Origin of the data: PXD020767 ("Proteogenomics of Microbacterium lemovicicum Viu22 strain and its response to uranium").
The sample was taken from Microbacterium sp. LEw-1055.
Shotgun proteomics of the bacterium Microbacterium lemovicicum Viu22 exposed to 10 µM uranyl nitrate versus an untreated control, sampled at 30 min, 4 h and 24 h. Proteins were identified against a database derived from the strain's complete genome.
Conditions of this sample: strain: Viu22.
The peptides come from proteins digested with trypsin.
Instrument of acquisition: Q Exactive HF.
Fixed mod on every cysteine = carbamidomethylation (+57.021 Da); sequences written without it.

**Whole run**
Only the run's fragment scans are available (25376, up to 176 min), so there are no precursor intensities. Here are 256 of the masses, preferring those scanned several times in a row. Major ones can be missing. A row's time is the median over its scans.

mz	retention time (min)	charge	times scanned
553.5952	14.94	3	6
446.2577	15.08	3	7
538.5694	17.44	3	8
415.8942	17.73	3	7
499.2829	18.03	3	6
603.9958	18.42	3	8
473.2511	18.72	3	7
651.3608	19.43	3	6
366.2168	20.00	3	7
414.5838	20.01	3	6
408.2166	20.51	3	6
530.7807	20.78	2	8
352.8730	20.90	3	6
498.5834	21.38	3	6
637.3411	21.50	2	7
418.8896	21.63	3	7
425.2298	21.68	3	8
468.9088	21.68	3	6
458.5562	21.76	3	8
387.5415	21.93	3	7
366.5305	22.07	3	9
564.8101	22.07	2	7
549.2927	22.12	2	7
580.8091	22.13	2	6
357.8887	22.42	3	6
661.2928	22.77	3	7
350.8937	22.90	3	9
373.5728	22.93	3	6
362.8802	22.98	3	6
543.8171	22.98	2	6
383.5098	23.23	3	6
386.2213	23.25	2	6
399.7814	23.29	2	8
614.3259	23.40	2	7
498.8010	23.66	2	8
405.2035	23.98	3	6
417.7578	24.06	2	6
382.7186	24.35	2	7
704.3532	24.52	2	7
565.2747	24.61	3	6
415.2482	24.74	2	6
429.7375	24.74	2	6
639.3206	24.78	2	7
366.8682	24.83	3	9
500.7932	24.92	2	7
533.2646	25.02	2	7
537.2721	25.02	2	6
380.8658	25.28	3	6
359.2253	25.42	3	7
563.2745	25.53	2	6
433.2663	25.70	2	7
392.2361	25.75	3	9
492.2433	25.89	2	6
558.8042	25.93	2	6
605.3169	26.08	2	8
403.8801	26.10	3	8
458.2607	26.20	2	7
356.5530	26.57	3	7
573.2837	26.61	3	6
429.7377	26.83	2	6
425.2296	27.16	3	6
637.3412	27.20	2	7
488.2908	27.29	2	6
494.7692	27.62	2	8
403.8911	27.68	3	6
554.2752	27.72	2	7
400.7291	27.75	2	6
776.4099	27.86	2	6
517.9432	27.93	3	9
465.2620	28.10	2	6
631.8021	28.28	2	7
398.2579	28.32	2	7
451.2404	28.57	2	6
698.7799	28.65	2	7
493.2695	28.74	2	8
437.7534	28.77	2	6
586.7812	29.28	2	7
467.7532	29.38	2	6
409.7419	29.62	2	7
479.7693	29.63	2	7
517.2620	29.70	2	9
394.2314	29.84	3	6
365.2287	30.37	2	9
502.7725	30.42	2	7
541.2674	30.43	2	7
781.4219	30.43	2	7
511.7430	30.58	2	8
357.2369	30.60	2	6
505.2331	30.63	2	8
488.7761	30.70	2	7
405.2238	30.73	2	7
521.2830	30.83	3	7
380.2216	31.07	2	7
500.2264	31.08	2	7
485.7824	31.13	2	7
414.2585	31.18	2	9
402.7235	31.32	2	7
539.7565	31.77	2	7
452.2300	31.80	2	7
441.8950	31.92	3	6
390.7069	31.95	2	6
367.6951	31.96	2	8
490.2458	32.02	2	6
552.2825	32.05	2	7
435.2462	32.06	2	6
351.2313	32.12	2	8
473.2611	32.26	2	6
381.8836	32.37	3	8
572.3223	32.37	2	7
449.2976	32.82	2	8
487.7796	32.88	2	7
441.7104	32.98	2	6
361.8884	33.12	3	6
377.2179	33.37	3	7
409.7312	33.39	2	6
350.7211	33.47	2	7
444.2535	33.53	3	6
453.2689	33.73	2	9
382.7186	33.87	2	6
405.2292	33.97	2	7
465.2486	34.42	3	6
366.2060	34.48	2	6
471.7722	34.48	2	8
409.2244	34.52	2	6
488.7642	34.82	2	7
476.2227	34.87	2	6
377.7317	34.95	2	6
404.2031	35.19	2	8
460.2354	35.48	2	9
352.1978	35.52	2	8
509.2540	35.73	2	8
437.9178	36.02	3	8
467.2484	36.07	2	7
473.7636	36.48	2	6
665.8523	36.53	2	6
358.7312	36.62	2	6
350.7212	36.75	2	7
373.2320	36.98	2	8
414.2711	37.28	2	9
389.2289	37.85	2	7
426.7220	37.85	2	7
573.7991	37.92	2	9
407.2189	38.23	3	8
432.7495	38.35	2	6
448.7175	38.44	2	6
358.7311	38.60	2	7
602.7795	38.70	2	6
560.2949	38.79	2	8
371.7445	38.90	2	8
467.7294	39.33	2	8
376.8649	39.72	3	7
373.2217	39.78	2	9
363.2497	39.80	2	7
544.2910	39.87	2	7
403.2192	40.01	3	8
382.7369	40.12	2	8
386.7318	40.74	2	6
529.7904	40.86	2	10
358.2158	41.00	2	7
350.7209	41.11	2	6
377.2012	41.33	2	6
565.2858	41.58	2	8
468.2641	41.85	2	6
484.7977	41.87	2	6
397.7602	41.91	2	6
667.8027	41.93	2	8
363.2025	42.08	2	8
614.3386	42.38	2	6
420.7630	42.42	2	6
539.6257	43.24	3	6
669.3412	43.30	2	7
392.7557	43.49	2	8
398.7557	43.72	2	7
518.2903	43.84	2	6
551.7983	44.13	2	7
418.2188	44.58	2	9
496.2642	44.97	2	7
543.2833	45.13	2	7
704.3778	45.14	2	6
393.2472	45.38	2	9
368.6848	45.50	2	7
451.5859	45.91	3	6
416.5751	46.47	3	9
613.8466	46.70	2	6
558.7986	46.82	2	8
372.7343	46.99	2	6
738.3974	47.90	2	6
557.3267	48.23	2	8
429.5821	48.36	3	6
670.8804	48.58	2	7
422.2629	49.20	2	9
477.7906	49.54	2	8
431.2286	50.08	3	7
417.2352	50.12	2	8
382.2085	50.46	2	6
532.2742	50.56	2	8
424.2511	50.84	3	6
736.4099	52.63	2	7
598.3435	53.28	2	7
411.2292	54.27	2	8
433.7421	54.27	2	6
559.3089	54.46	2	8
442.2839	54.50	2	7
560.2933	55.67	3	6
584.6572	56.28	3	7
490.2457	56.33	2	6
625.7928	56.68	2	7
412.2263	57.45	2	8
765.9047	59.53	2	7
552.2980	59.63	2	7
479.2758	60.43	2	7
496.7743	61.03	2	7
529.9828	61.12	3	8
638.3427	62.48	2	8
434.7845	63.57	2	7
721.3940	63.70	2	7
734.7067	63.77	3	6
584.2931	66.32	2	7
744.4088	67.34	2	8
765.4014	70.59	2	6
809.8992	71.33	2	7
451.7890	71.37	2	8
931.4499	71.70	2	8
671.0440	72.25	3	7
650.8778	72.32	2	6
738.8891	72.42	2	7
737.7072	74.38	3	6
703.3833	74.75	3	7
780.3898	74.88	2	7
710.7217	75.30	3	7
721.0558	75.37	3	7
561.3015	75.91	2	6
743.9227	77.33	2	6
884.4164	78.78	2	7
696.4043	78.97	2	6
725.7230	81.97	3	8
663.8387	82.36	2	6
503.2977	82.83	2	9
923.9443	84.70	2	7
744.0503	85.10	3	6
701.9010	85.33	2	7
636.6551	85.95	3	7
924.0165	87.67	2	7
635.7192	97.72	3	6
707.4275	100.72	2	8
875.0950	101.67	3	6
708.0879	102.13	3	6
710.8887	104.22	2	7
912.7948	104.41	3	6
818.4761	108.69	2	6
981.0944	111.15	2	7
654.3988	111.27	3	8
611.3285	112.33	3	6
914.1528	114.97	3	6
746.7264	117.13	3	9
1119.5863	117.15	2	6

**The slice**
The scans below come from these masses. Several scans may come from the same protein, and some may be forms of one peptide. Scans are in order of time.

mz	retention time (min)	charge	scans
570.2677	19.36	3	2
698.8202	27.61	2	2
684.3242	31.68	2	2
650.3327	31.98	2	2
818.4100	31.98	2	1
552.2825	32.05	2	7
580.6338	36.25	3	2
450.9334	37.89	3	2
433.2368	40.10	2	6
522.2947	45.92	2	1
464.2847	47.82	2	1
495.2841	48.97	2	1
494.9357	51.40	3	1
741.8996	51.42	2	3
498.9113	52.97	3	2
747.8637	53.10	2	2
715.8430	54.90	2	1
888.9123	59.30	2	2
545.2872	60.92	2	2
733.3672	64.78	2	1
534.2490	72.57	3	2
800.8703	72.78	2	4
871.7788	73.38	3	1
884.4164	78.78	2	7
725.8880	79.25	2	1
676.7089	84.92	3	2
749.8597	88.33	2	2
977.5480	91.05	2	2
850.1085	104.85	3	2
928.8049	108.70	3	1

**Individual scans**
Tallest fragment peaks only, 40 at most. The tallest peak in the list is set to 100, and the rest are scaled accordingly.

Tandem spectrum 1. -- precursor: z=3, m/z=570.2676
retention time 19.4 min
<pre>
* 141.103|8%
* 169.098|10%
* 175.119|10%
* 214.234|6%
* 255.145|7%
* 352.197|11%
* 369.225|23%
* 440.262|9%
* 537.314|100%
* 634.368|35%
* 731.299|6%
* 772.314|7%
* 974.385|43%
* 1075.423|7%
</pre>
What each peak is: 175.119 y1 | 369.225 y3 | 440.262 y4 | 537.314 y5 | 634.368 y6 | 772.314 b8 | 974.385 b10 | 1075.423 b11 | 255.145 y2-NH3 | 352.197 y3-NH3 | 141.103 internal-PA-CO | 169.098 internal-PA
ID: GGEGRDEASDTPPAPPR (confidence 90%)

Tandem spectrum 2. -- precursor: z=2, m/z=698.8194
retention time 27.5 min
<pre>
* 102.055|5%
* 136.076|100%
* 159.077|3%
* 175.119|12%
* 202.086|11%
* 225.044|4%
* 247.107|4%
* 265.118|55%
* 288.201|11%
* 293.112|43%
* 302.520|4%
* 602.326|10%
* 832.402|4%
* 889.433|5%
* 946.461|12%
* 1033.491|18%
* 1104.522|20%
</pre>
What each peak is: 175.119 y1 | 288.201 y2 | 602.326 y5 | 832.402 y7 | 889.433 y8 | 946.461 y9 | 1033.491 y10 | 1104.522 y11 | 293.112 b2 | 265.118 a2 | 159.077 internal-AS | 102.055 imm E | 136.076 imm Y
ID: YEASGGTEANELR (confidence 99%)

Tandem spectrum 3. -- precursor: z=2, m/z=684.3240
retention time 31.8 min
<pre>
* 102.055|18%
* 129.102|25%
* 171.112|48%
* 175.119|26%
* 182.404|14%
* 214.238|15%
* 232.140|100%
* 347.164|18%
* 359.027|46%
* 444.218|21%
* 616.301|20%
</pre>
What each peak is: 175.119 y1 | 232.140 y2 | 347.164 y3 | 444.218 y4 | 616.301 y6 | 171.112 b2 | 102.055 imm E
ID: IGESTTYTAPN[Deamidated]GR (confidence 99%)

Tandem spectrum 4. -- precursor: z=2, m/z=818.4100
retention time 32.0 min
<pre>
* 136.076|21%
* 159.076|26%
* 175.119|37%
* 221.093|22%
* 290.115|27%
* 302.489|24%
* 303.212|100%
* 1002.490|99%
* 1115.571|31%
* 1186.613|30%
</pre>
What each peak is: 175.119 y1 | 303.212 y2 | 1002.490 y9 | 1115.571 y10 | 1186.613 y11 | 221.093 b2 | 290.115 b3-H2O | 159.076 internal-SA | 136.076 imm Y
ID: GYSAAAINGDVAQDKR (confidence 90%)

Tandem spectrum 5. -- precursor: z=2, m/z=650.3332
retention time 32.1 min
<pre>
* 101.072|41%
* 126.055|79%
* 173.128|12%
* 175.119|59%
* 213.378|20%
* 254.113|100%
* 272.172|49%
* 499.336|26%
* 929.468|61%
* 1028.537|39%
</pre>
What each peak is: 175.119 y1 | 272.172 y2 | 499.336 y4 | 929.468 y8 | 1028.537 y9 | 254.113 b2-H2O | 101.072 imm Q
ID: [Acetyl]-TQVDEADVKPR (confidence 99%)

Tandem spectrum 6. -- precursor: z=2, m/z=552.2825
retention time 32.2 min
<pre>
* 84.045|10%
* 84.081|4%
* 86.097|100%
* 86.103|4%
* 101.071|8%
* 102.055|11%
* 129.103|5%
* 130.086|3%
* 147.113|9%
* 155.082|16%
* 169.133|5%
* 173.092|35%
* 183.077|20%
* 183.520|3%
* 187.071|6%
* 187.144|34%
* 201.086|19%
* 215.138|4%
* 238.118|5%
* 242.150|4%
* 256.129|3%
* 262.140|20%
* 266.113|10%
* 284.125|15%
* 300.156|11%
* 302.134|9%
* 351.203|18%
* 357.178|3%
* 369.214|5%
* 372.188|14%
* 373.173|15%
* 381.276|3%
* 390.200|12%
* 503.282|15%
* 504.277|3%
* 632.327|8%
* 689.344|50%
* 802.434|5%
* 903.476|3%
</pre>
What each peak is: 147.113 y1 | 262.140 y2 | 390.200 y3 | 503.282 y4 | 632.327 y5 | 689.344 y6 | 802.434 y7 | 903.476 y8 | 201.086 b2 | 302.134 b3 | 129.103 y1-H2O | 130.086 y1-NH3 | 372.188 y3-H2O | 373.173 y3-NH3 | 183.077 b2-H2O | 284.125 b3-H2O | 102.055 a1 | 173.092 a2 | 187.071 internal-GE | 187.144 internal-TI-CO | 215.138 internal-TI | 242.150 internal-IQ | 300.156 internal-IGE | 357.178 internal-IQD | 84.045 imm E-H2O | 84.081 imm K-NH3 | 86.097 imm L/I | 101.071 imm Q
ID: EATIGEIQDK (confidence 99%)

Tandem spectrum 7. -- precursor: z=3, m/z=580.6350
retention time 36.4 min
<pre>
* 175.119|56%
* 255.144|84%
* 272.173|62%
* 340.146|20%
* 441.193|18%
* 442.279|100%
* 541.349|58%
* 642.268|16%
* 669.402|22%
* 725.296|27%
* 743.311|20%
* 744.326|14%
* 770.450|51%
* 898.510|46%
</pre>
What each peak is: 175.119 y1 | 272.173 y2 | 442.279 y4 | 541.349 y5 | 669.402 y6 | 770.450 y7 | 898.510 y8 | 340.146 b3 | 441.193 b4 | 642.268 b6 | 743.311 b7 | 255.144 y2-NH3 | 725.296 b7-H2O
ID: AMHTSNTVQTQVGLPR (confidence 99%)

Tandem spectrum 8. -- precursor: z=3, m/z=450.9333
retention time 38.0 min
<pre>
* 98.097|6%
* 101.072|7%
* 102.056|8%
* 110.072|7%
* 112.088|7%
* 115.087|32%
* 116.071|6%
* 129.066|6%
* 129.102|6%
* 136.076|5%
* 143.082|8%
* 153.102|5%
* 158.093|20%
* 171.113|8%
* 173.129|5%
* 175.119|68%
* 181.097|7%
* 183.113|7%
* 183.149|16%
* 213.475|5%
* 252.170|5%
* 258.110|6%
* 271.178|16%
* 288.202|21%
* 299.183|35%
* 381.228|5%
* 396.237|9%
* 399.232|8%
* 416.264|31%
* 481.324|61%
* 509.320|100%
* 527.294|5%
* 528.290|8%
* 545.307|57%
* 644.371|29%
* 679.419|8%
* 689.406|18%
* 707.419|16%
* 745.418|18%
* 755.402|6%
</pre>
What each peak is: 175.119 y1 | 288.202 y2 | 416.264 y3 | 545.307 y4 | 644.371 y5 | 745.418 y6 | 143.082 b2 | 299.183 b3 | 396.237 b4 | 509.320 b5 | 707.419 b7 | 158.093 y1-NH3 | 271.178 y2-NH3 | 399.232 y3-NH3 | 527.294 y4-H2O | 689.406 b7-H2O | 115.087 a2 | 481.324 a5 | 258.110 internal-EQ | 101.072 imm Q | 102.056 imm E | 112.088 imm R-NH3
ID: AARPLPTVEQIR (confidence 99%)

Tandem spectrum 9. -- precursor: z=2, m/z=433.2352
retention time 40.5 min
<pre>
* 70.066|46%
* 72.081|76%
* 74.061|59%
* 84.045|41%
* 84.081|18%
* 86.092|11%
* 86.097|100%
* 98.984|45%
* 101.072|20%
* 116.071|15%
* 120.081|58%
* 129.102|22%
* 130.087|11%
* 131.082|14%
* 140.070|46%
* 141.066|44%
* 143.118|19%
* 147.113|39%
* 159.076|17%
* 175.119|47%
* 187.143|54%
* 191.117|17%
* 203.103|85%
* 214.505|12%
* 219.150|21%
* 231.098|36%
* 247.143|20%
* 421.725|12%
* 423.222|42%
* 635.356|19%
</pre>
What each peak is: none
ID: unknown

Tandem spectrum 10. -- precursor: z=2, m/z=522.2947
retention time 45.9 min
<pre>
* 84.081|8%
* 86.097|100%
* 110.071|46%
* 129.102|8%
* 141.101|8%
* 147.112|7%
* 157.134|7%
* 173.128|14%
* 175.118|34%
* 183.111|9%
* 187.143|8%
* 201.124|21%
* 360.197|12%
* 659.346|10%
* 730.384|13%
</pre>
What each peak is: 175.118 y1 | 360.197 y3 | 659.346 y6 | 730.384 y7 | 201.124 b2 | 183.111 b2-H2O | 173.128 a2 | 86.097 imm L/I
ID: VTLAAIDNAR (confidence 99%)

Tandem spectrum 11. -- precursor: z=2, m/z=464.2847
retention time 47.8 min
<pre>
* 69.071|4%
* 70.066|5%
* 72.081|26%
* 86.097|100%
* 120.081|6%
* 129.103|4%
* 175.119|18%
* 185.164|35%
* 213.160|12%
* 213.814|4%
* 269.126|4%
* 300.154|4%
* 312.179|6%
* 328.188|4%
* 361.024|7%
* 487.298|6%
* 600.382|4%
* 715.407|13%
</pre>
What each peak is: 175.119 y1 | 487.298 y4 | 600.382 y5 | 715.407 y6 | 213.160 b2 | 328.188 b3 | 185.164 a2 | 300.154 internal-DIA | 72.081 imm V | 86.097 imm L/I
ID: IVDIAIQR (confidence 98%)

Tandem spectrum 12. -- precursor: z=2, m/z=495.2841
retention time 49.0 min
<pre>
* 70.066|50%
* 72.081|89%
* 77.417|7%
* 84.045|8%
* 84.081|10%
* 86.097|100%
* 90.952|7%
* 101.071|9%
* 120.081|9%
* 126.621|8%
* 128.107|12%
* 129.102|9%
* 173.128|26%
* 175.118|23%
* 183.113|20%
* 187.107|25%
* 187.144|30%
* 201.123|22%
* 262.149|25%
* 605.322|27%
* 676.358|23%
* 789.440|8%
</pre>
What each peak is: 175.118 y1 | 262.149 y2 | 605.322 y5 | 676.358 y6 | 789.440 y7 | 201.123 b2 | 183.113 b2-H2O | 173.128 a2 | 72.081 imm V | 84.045 imm E-H2O | 86.097 imm L/I
ID: VTLATLESR (confidence 99%)

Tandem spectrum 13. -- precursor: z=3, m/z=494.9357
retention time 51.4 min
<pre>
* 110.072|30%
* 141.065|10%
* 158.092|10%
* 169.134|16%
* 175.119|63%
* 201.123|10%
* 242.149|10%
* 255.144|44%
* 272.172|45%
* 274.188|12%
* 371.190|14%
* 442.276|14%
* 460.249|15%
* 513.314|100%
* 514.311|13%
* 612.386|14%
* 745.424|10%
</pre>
What each peak is: 175.119 y1 | 272.172 y2 | 513.314 y5 | 612.386 y6 | 242.149 b2 | 371.190 b3 | 158.092 y1-NH3 | 255.144 y2-NH3 | 201.123 internal-TV
ID: IQEVADGGTVGALPR (confidence 90%)

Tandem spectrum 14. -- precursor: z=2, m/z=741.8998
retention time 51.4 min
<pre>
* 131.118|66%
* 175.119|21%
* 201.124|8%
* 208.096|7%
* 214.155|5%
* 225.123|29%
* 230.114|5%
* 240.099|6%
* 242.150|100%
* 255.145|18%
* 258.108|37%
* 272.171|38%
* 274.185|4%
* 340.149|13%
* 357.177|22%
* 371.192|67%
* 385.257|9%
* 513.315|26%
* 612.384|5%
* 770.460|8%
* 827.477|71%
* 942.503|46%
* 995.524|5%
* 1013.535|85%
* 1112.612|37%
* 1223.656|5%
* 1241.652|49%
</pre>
Same neutral mass as scan 13, in a different charge state and at about the same time. Shared peaks include that scan's b2, b3, y1, y2, y5 and y6.
What each peak is: 175.119 y1 | 272.171 y2 | 385.257 y3 | 513.315 y5 | 612.384 y6 | 770.460 y8 | 827.477 y9 | 942.503 y10 | 1013.535 y11 | 1112.612 y12 | 1241.652 y13 | 242.150 b2 | 371.192 b3 | 255.145 y2-NH3 | 995.524 y11-H2O | 225.123 b2-NH3 | 214.155 a2 | 201.124 internal-TV | 230.114 internal-QE-CO | 240.099 internal-QE-H2O | 258.108 internal-QE | 357.177 internal-QEV
ID: IQEVADGGTVGALPR (confidence 99%)

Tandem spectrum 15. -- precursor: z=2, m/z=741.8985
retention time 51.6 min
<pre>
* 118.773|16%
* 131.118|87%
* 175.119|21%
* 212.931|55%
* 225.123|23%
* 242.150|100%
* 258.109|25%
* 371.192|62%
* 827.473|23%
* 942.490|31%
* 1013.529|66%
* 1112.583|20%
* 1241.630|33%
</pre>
Same precursor as scan 14 and at about the same time. The peaks in common include that scan's b2, b3, y1, y9, y10, y11 and y13.
What each peak is: 175.119 y1 | 827.473 y9 | 942.490 y10 | 1013.529 y11 | 1241.630 y13 | 242.150 b2 | 371.192 b3 | 225.123 b2-NH3 | 258.109 internal-QE
ID: IQEVADGGTVGALPR (confidence 90%)

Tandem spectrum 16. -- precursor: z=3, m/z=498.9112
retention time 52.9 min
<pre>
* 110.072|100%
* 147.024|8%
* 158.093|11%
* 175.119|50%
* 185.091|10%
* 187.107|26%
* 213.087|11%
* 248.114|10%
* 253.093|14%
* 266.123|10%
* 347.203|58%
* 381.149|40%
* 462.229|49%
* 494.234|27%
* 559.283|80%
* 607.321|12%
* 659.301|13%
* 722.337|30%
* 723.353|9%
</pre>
What each peak is: 175.119 y1 | 347.203 y3 | 462.229 y4 | 559.283 y5 | 266.123 b3 | 381.149 b4 | 494.234 b5 | 607.321 b6 | 722.337 b7 | 158.093 y1-NH3 | 248.114 b3-H2O | 185.091 internal-DP-CO | 213.087 internal-DP | 253.093 internal-HD | 110.072 imm H
ID: GAHDLLDVDPDATR (confidence 99%)

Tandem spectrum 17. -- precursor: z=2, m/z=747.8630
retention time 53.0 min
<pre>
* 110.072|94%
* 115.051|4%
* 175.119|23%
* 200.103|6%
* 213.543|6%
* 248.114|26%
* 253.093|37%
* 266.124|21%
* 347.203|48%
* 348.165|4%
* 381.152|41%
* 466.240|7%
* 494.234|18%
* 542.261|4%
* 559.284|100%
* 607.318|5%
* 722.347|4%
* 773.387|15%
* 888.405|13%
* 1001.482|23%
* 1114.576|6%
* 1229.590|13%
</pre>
The same neutral mass as scan 16, in a different charge state and at about the same time. The peaks in common include that scan's b3, b4, b5, b6, b7, y1, y3 and y5.
What each peak is: 175.119 y1 | 347.203 y3 | 559.284 y5 | 773.387 y7 | 888.405 y8 | 1001.482 y9 | 1114.576 y10 | 1229.590 y11 | 266.124 b3 | 381.152 b4 | 494.234 b5 | 607.318 b6 | 722.347 b7 | 542.261 y5-NH3 | 248.114 b3-H2O | 466.240 a5 | 253.093 internal-HD | 110.072 imm H
ID: GAHDLLDVDPDATR (confidence 99%)

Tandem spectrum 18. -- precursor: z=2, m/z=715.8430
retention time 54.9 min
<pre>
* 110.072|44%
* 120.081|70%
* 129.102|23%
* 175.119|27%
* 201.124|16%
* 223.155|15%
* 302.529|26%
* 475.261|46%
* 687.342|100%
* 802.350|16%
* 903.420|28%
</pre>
What each peak is: 175.119 y1 | 475.261 y5 | 687.342 y7 | 903.420 y9
ID: ADLDLTDPDAAASR (confidence 90%)

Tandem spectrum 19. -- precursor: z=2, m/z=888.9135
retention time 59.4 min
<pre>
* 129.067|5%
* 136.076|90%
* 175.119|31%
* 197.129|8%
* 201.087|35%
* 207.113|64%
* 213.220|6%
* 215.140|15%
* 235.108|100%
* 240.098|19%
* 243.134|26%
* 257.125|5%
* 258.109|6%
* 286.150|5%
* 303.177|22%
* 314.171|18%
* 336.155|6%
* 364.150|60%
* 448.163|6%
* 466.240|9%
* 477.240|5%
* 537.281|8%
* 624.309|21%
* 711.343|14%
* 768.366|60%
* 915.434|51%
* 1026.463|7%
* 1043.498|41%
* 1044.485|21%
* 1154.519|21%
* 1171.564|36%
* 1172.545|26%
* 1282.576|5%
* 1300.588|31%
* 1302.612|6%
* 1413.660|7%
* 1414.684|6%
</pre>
What each peak is: 175.119 y1 | 303.177 y2 | 466.240 y3 | 537.281 y4 | 624.309 y5 | 711.343 y6 | 768.366 y7 | 915.434 y8 | 1043.498 y9 | 1171.564 y10 | 1300.588 y11 | 1413.660 y12 | 235.108 b2 | 364.150 b3 | 477.240 b4 | 286.150 y2-NH3 | 1026.463 y9-NH3 | 1154.519 y10-NH3 | 1282.576 y11-H2O | 207.113 a2 | 336.155 a3 | 201.087 internal-AE | 215.140 internal-EL-CO | 240.098 internal-EQ-H2O | 243.134 internal-EL | 257.125 internal-QQ | 258.109 internal-EQ | 314.171 internal-AEL | 136.076 imm Y
ID: YAELEQQFGSSAYQR (confidence 99%)

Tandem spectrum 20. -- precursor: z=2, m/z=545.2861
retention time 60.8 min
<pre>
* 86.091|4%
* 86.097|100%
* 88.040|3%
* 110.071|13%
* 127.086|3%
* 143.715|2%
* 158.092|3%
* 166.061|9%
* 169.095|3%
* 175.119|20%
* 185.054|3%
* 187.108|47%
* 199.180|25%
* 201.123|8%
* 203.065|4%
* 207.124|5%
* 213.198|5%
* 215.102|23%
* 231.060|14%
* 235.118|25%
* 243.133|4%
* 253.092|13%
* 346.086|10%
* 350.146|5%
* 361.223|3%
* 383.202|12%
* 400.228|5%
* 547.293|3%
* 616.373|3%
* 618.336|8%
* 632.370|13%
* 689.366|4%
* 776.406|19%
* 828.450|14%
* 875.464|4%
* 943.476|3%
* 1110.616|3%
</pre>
What each peak is: 175.119 y1 | 400.228 y4 | 547.293 y5 | 618.336 y6 | 689.366 y7 | 776.406 y8 | 875.464 y9 | 215.102 b2 | 158.092 y1-NH3 | 383.202 y4-NH3 | 88.040 a1 | 187.108 a2
ID: DVVSAAFPGAR (confidence 99%)

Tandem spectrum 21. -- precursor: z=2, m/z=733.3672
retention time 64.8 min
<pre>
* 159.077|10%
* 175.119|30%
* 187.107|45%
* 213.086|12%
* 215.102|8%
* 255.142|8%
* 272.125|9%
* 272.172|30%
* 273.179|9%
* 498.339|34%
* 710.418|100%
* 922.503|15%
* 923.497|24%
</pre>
What each peak is: 175.119 y1 | 272.172 y2 | 498.339 y4 | 710.418 y6 | 922.503 y8 | 215.102 b2 | 272.125 b3 | 255.142 y2-NH3 | 187.107 a2 | 159.077 internal-GT | 213.086 internal-PD
ID: DVGTGNPDPDLIPR (confidence 99%)

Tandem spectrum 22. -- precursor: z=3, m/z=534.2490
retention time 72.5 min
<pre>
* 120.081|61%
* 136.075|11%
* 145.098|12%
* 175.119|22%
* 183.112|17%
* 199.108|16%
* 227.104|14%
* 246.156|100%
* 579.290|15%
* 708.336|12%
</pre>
What each peak is: 175.119 y1 | 246.156 y2 | 579.290 y5 | 708.336 y6 | 183.112 b2-H2O | 199.108 internal-TP | 227.104 internal-PE | 120.081 imm F
ID: VTEFMSTPEFADAR (confidence 90%)

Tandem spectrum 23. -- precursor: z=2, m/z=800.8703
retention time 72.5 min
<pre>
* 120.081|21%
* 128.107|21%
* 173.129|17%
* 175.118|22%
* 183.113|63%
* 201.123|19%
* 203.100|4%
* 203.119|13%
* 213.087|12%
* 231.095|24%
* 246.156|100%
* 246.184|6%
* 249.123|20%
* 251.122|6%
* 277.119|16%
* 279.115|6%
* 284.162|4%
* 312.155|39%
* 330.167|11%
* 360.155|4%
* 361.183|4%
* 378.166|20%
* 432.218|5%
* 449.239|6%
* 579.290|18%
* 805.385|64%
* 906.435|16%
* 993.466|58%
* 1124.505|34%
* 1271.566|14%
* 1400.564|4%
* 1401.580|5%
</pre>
Same neutral mass as scan 22, at another charge and at about the same time. Recurring here: scan 22's y1, y2 and y5.
What each peak is: 175.118 y1 | 246.156 y2 | 361.183 y3 | 432.218 y4 | 579.290 y5 | 805.385 y7 | 906.435 y8 | 993.466 y9 | 1124.505 y10 | 1271.566 y11 | 201.123 b2 | 330.167 b3 | 183.113 b2-H2O | 312.155 b3-H2O | 173.129 a2 | 249.123 internal-EF-CO | 251.122 internal-FM-CO | 277.119 internal-EF | 279.115 internal-FM | 360.155 internal-TEF-H2O | 378.166 internal-TEF | 120.081 imm F
ID: VTEFMSTPEFADAR (confidence 99%)

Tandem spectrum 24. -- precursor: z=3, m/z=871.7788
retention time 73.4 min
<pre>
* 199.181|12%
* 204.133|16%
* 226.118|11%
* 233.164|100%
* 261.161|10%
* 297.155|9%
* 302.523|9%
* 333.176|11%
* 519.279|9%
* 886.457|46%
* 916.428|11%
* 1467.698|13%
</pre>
What each peak is: 204.133 y2 | 333.176 y3 | 519.279 y5 | 886.457 y10 | 261.161 b2 | 233.164 a2 | 226.118 internal-APG | 297.155 internal-AAPG
ID: FIGGVDIEGRPLEDSAAPGAAASVEGK (confidence 60%)

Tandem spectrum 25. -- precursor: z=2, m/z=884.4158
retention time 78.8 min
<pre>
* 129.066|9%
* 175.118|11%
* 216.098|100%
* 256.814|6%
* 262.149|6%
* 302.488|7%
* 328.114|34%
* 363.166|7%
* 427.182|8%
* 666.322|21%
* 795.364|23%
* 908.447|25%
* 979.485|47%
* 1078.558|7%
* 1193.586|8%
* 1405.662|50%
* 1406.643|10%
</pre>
What each peak is: 175.118 y1 | 262.149 y2 | 666.322 y6 | 795.364 y7 | 908.447 y8 | 979.485 y9 | 1078.558 y10 | 1193.586 y11 | 1405.662 y13 | 216.098 b2 | 363.166 b3 | 328.114 internal-PDD | 427.182 internal-PDDV
ID: TNFPDDVAIESSMVSR (confidence 99%)

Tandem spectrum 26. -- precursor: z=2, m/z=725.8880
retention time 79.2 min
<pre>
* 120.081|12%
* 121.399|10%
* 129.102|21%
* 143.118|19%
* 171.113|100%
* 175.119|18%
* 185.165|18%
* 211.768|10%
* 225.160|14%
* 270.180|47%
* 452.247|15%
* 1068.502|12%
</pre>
What each peak is: 452.247 y4 | 1068.502 y11 | 171.113 b2 | 270.180 b3 | 129.102 y1-H2O | 143.118 a2 | 120.081 imm F
ID: VAVIGAGSWGTTFGK (confidence 90%)
Protein: Glycerol-3-phosphate dehydrogenase [NAD(P)+] (gpsA, A0A147F724, Microbacterium testaceum)

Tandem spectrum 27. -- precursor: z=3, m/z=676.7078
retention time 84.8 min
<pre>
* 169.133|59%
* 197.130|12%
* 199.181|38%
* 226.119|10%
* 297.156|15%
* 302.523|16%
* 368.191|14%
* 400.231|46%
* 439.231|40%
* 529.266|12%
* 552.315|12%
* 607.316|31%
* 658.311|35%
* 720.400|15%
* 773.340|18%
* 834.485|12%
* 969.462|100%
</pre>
What each peak is: 400.231 y3 | 529.266 y4 | 658.311 y5 | 773.340 y6 | 969.462 y8 | 199.181 a2 | 169.133 internal-PV-CO | 197.130 internal-PV | 226.119 internal-PQ | 297.156 internal-PAGA | 368.191 internal-PAGAA | 439.231 internal-PAGAAA
ID: LLPAGAAAPALLPVDEEPQR (confidence 90%)

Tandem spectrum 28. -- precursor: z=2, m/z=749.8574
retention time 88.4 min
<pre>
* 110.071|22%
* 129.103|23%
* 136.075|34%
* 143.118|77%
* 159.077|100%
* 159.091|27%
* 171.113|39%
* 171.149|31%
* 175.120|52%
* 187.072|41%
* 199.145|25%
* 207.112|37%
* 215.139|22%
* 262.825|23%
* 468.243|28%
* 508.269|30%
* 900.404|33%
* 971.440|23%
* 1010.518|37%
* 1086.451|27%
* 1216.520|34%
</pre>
What each peak is: 175.120 y1 | 508.269 y3 | 900.404 y7 | 971.440 y8 | 171.113 b2 | 143.118 a2 | 159.077 internal-DA-CO | 187.072 internal-DA | 136.075 imm Y | 159.091 imm W
ID: AVIEDAGYGDWFR (confidence 90%)

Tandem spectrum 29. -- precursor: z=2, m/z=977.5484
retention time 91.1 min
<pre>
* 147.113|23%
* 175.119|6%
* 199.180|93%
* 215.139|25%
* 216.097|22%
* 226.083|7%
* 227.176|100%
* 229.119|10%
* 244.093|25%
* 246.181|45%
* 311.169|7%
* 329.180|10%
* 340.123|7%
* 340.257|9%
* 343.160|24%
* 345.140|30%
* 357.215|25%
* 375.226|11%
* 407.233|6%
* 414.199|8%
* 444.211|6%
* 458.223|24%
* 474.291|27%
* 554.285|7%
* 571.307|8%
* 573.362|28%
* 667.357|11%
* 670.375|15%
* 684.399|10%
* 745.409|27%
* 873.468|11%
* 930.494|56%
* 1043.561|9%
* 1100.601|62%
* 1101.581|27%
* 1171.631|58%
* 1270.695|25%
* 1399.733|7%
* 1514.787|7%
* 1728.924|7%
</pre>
What each peak is: 147.113 y1 | 246.181 y2 | 375.226 y3 | 474.291 y4 | 573.362 y5 | 745.409 y7 | 873.468 y9 | 930.494 y10 | 1043.561 y11 | 1100.601 y12 | 1171.631 y13 | 1270.695 y14 | 1399.733 y15 | 227.176 b2 | 340.257 b3 | 684.399 b6 | 357.215 y3-H2O | 670.375 y6-H2O | 667.357 b6-NH3 | 199.180 a2 | 215.139 internal-LT | 216.097 internal-TN | 226.083 internal-NE-H2O | 229.119 internal-EV | 244.093 internal-NE | 311.169 internal-LTN-H2O | 329.180 internal-LTN | 343.160 internal-NEV | 345.140 internal-TNE | 414.199 internal-NEVA | 444.211 internal-TNEV | 458.223 internal-LTNE
ID: LILTNEVAGLGGAGDVVEVK (confidence 99%)

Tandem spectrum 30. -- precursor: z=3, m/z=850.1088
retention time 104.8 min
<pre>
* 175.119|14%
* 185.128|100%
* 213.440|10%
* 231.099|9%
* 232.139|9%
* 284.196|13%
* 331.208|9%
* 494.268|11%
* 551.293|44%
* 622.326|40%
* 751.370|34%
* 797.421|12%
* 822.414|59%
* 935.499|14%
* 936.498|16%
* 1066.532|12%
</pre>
What each peak is: 175.119 y1 | 232.139 y2 | 331.208 y3 | 494.268 y4 | 551.293 y5 | 622.326 y6 | 751.370 y7 | 822.414 y8 | 935.499 y9 | 1066.532 y10 | 185.128 b2 | 284.196 b3 | 231.099 internal-ET | 936.498 y9 iso1
ID: IAVPNKGSLAETATEMLAEAGYVGR (confidence 99%)

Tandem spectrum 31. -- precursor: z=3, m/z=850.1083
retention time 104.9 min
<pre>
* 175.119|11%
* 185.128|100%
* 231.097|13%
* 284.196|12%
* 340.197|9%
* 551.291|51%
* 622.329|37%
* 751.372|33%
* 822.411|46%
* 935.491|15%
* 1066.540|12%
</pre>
Same precursor as scan 30 and at about the same time. Shared peaks include that scan's b3, y1, y5, y6, y7, y8, y9 and y10.
What each peak is: 175.119 y1 | 551.291 y5 | 622.329 y6 | 751.372 y7 | 822.411 y8 | 935.491 y9 | 1066.540 y10 | 185.128 b2 | 284.196 b3 | 231.097 internal-ET | 340.197 internal-PNK
ID: IAVPNKGSLAETATEMLAEAGYVGR (confidence 90%)

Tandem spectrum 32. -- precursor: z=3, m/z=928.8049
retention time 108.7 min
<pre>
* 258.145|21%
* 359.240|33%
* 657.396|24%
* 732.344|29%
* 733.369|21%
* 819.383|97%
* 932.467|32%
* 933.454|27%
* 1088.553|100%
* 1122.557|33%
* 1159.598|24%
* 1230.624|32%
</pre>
What each peak is: 359.240 y3 | 732.344 y6 | 819.383 y7 | 932.467 y8 | 1088.553 y10 | 1159.598 y11 | 1230.624 y12 | 258.145 b3 | 1122.557 b13
ID: SAVAGVAGHSVGEFAAAAAAGVLSEEDALR isolated at M+1 (confidence 90%)

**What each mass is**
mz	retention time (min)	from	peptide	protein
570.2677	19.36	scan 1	GGEGRDEASDTPPAPPR	-
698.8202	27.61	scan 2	YEASGGTEANELR	-
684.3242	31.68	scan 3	IGESTTYTAPN[Deamidated]GR	-
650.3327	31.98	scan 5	[Acetyl]-TQVDEADVKPR	-
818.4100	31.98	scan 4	GYSAAAINGDVAQDKR	-
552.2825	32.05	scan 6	EATIGEIQDK	-
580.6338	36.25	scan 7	AMHTSNTVQTQVGLPR	-
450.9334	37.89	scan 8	AARPLPTVEQIR	-
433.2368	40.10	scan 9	unassigned	-
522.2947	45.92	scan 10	VTLAAIDNAR	-
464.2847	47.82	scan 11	IVDIAIQR	-
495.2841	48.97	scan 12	VTLATLESR	-
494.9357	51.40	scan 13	IQEVADGGTVGALPR	-
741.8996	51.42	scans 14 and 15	IQEVADGGTVGALPR	-
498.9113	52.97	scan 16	GAHDLLDVDPDATR	-
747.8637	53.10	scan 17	GAHDLLDVDPDATR	-
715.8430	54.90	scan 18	ADLDLTDPDAAASR	-
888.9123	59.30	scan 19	YAELEQQFGSSAYQR	-
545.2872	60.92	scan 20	DVVSAAFPGAR	-
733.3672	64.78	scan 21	DVGTGNPDPDLIPR	-
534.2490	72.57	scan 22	VTEFMSTPEFADAR	-
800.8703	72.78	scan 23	VTEFMSTPEFADAR	-
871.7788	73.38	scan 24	FIGGVDIEGRPLEDSAAPGAAASVEGK (uncertain)	-
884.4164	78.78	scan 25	TNFPDDVAIESSMVSR	-
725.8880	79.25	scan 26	VAVIGAGSWGTTFGK	gpsA
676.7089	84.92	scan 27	LLPAGAAAPALLPVDEEPQR	-
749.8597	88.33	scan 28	AVIEDAGYGDWFR	-
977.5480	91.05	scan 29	LILTNEVAGLGGAGDVVEVK	-
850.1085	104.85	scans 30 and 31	IAVPNKGSLAETATEMLAEAGYVGR	-
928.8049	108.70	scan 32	SAVAGVAGHSVGEFAAAAAAGVLSEEDALR isolated at M+1	-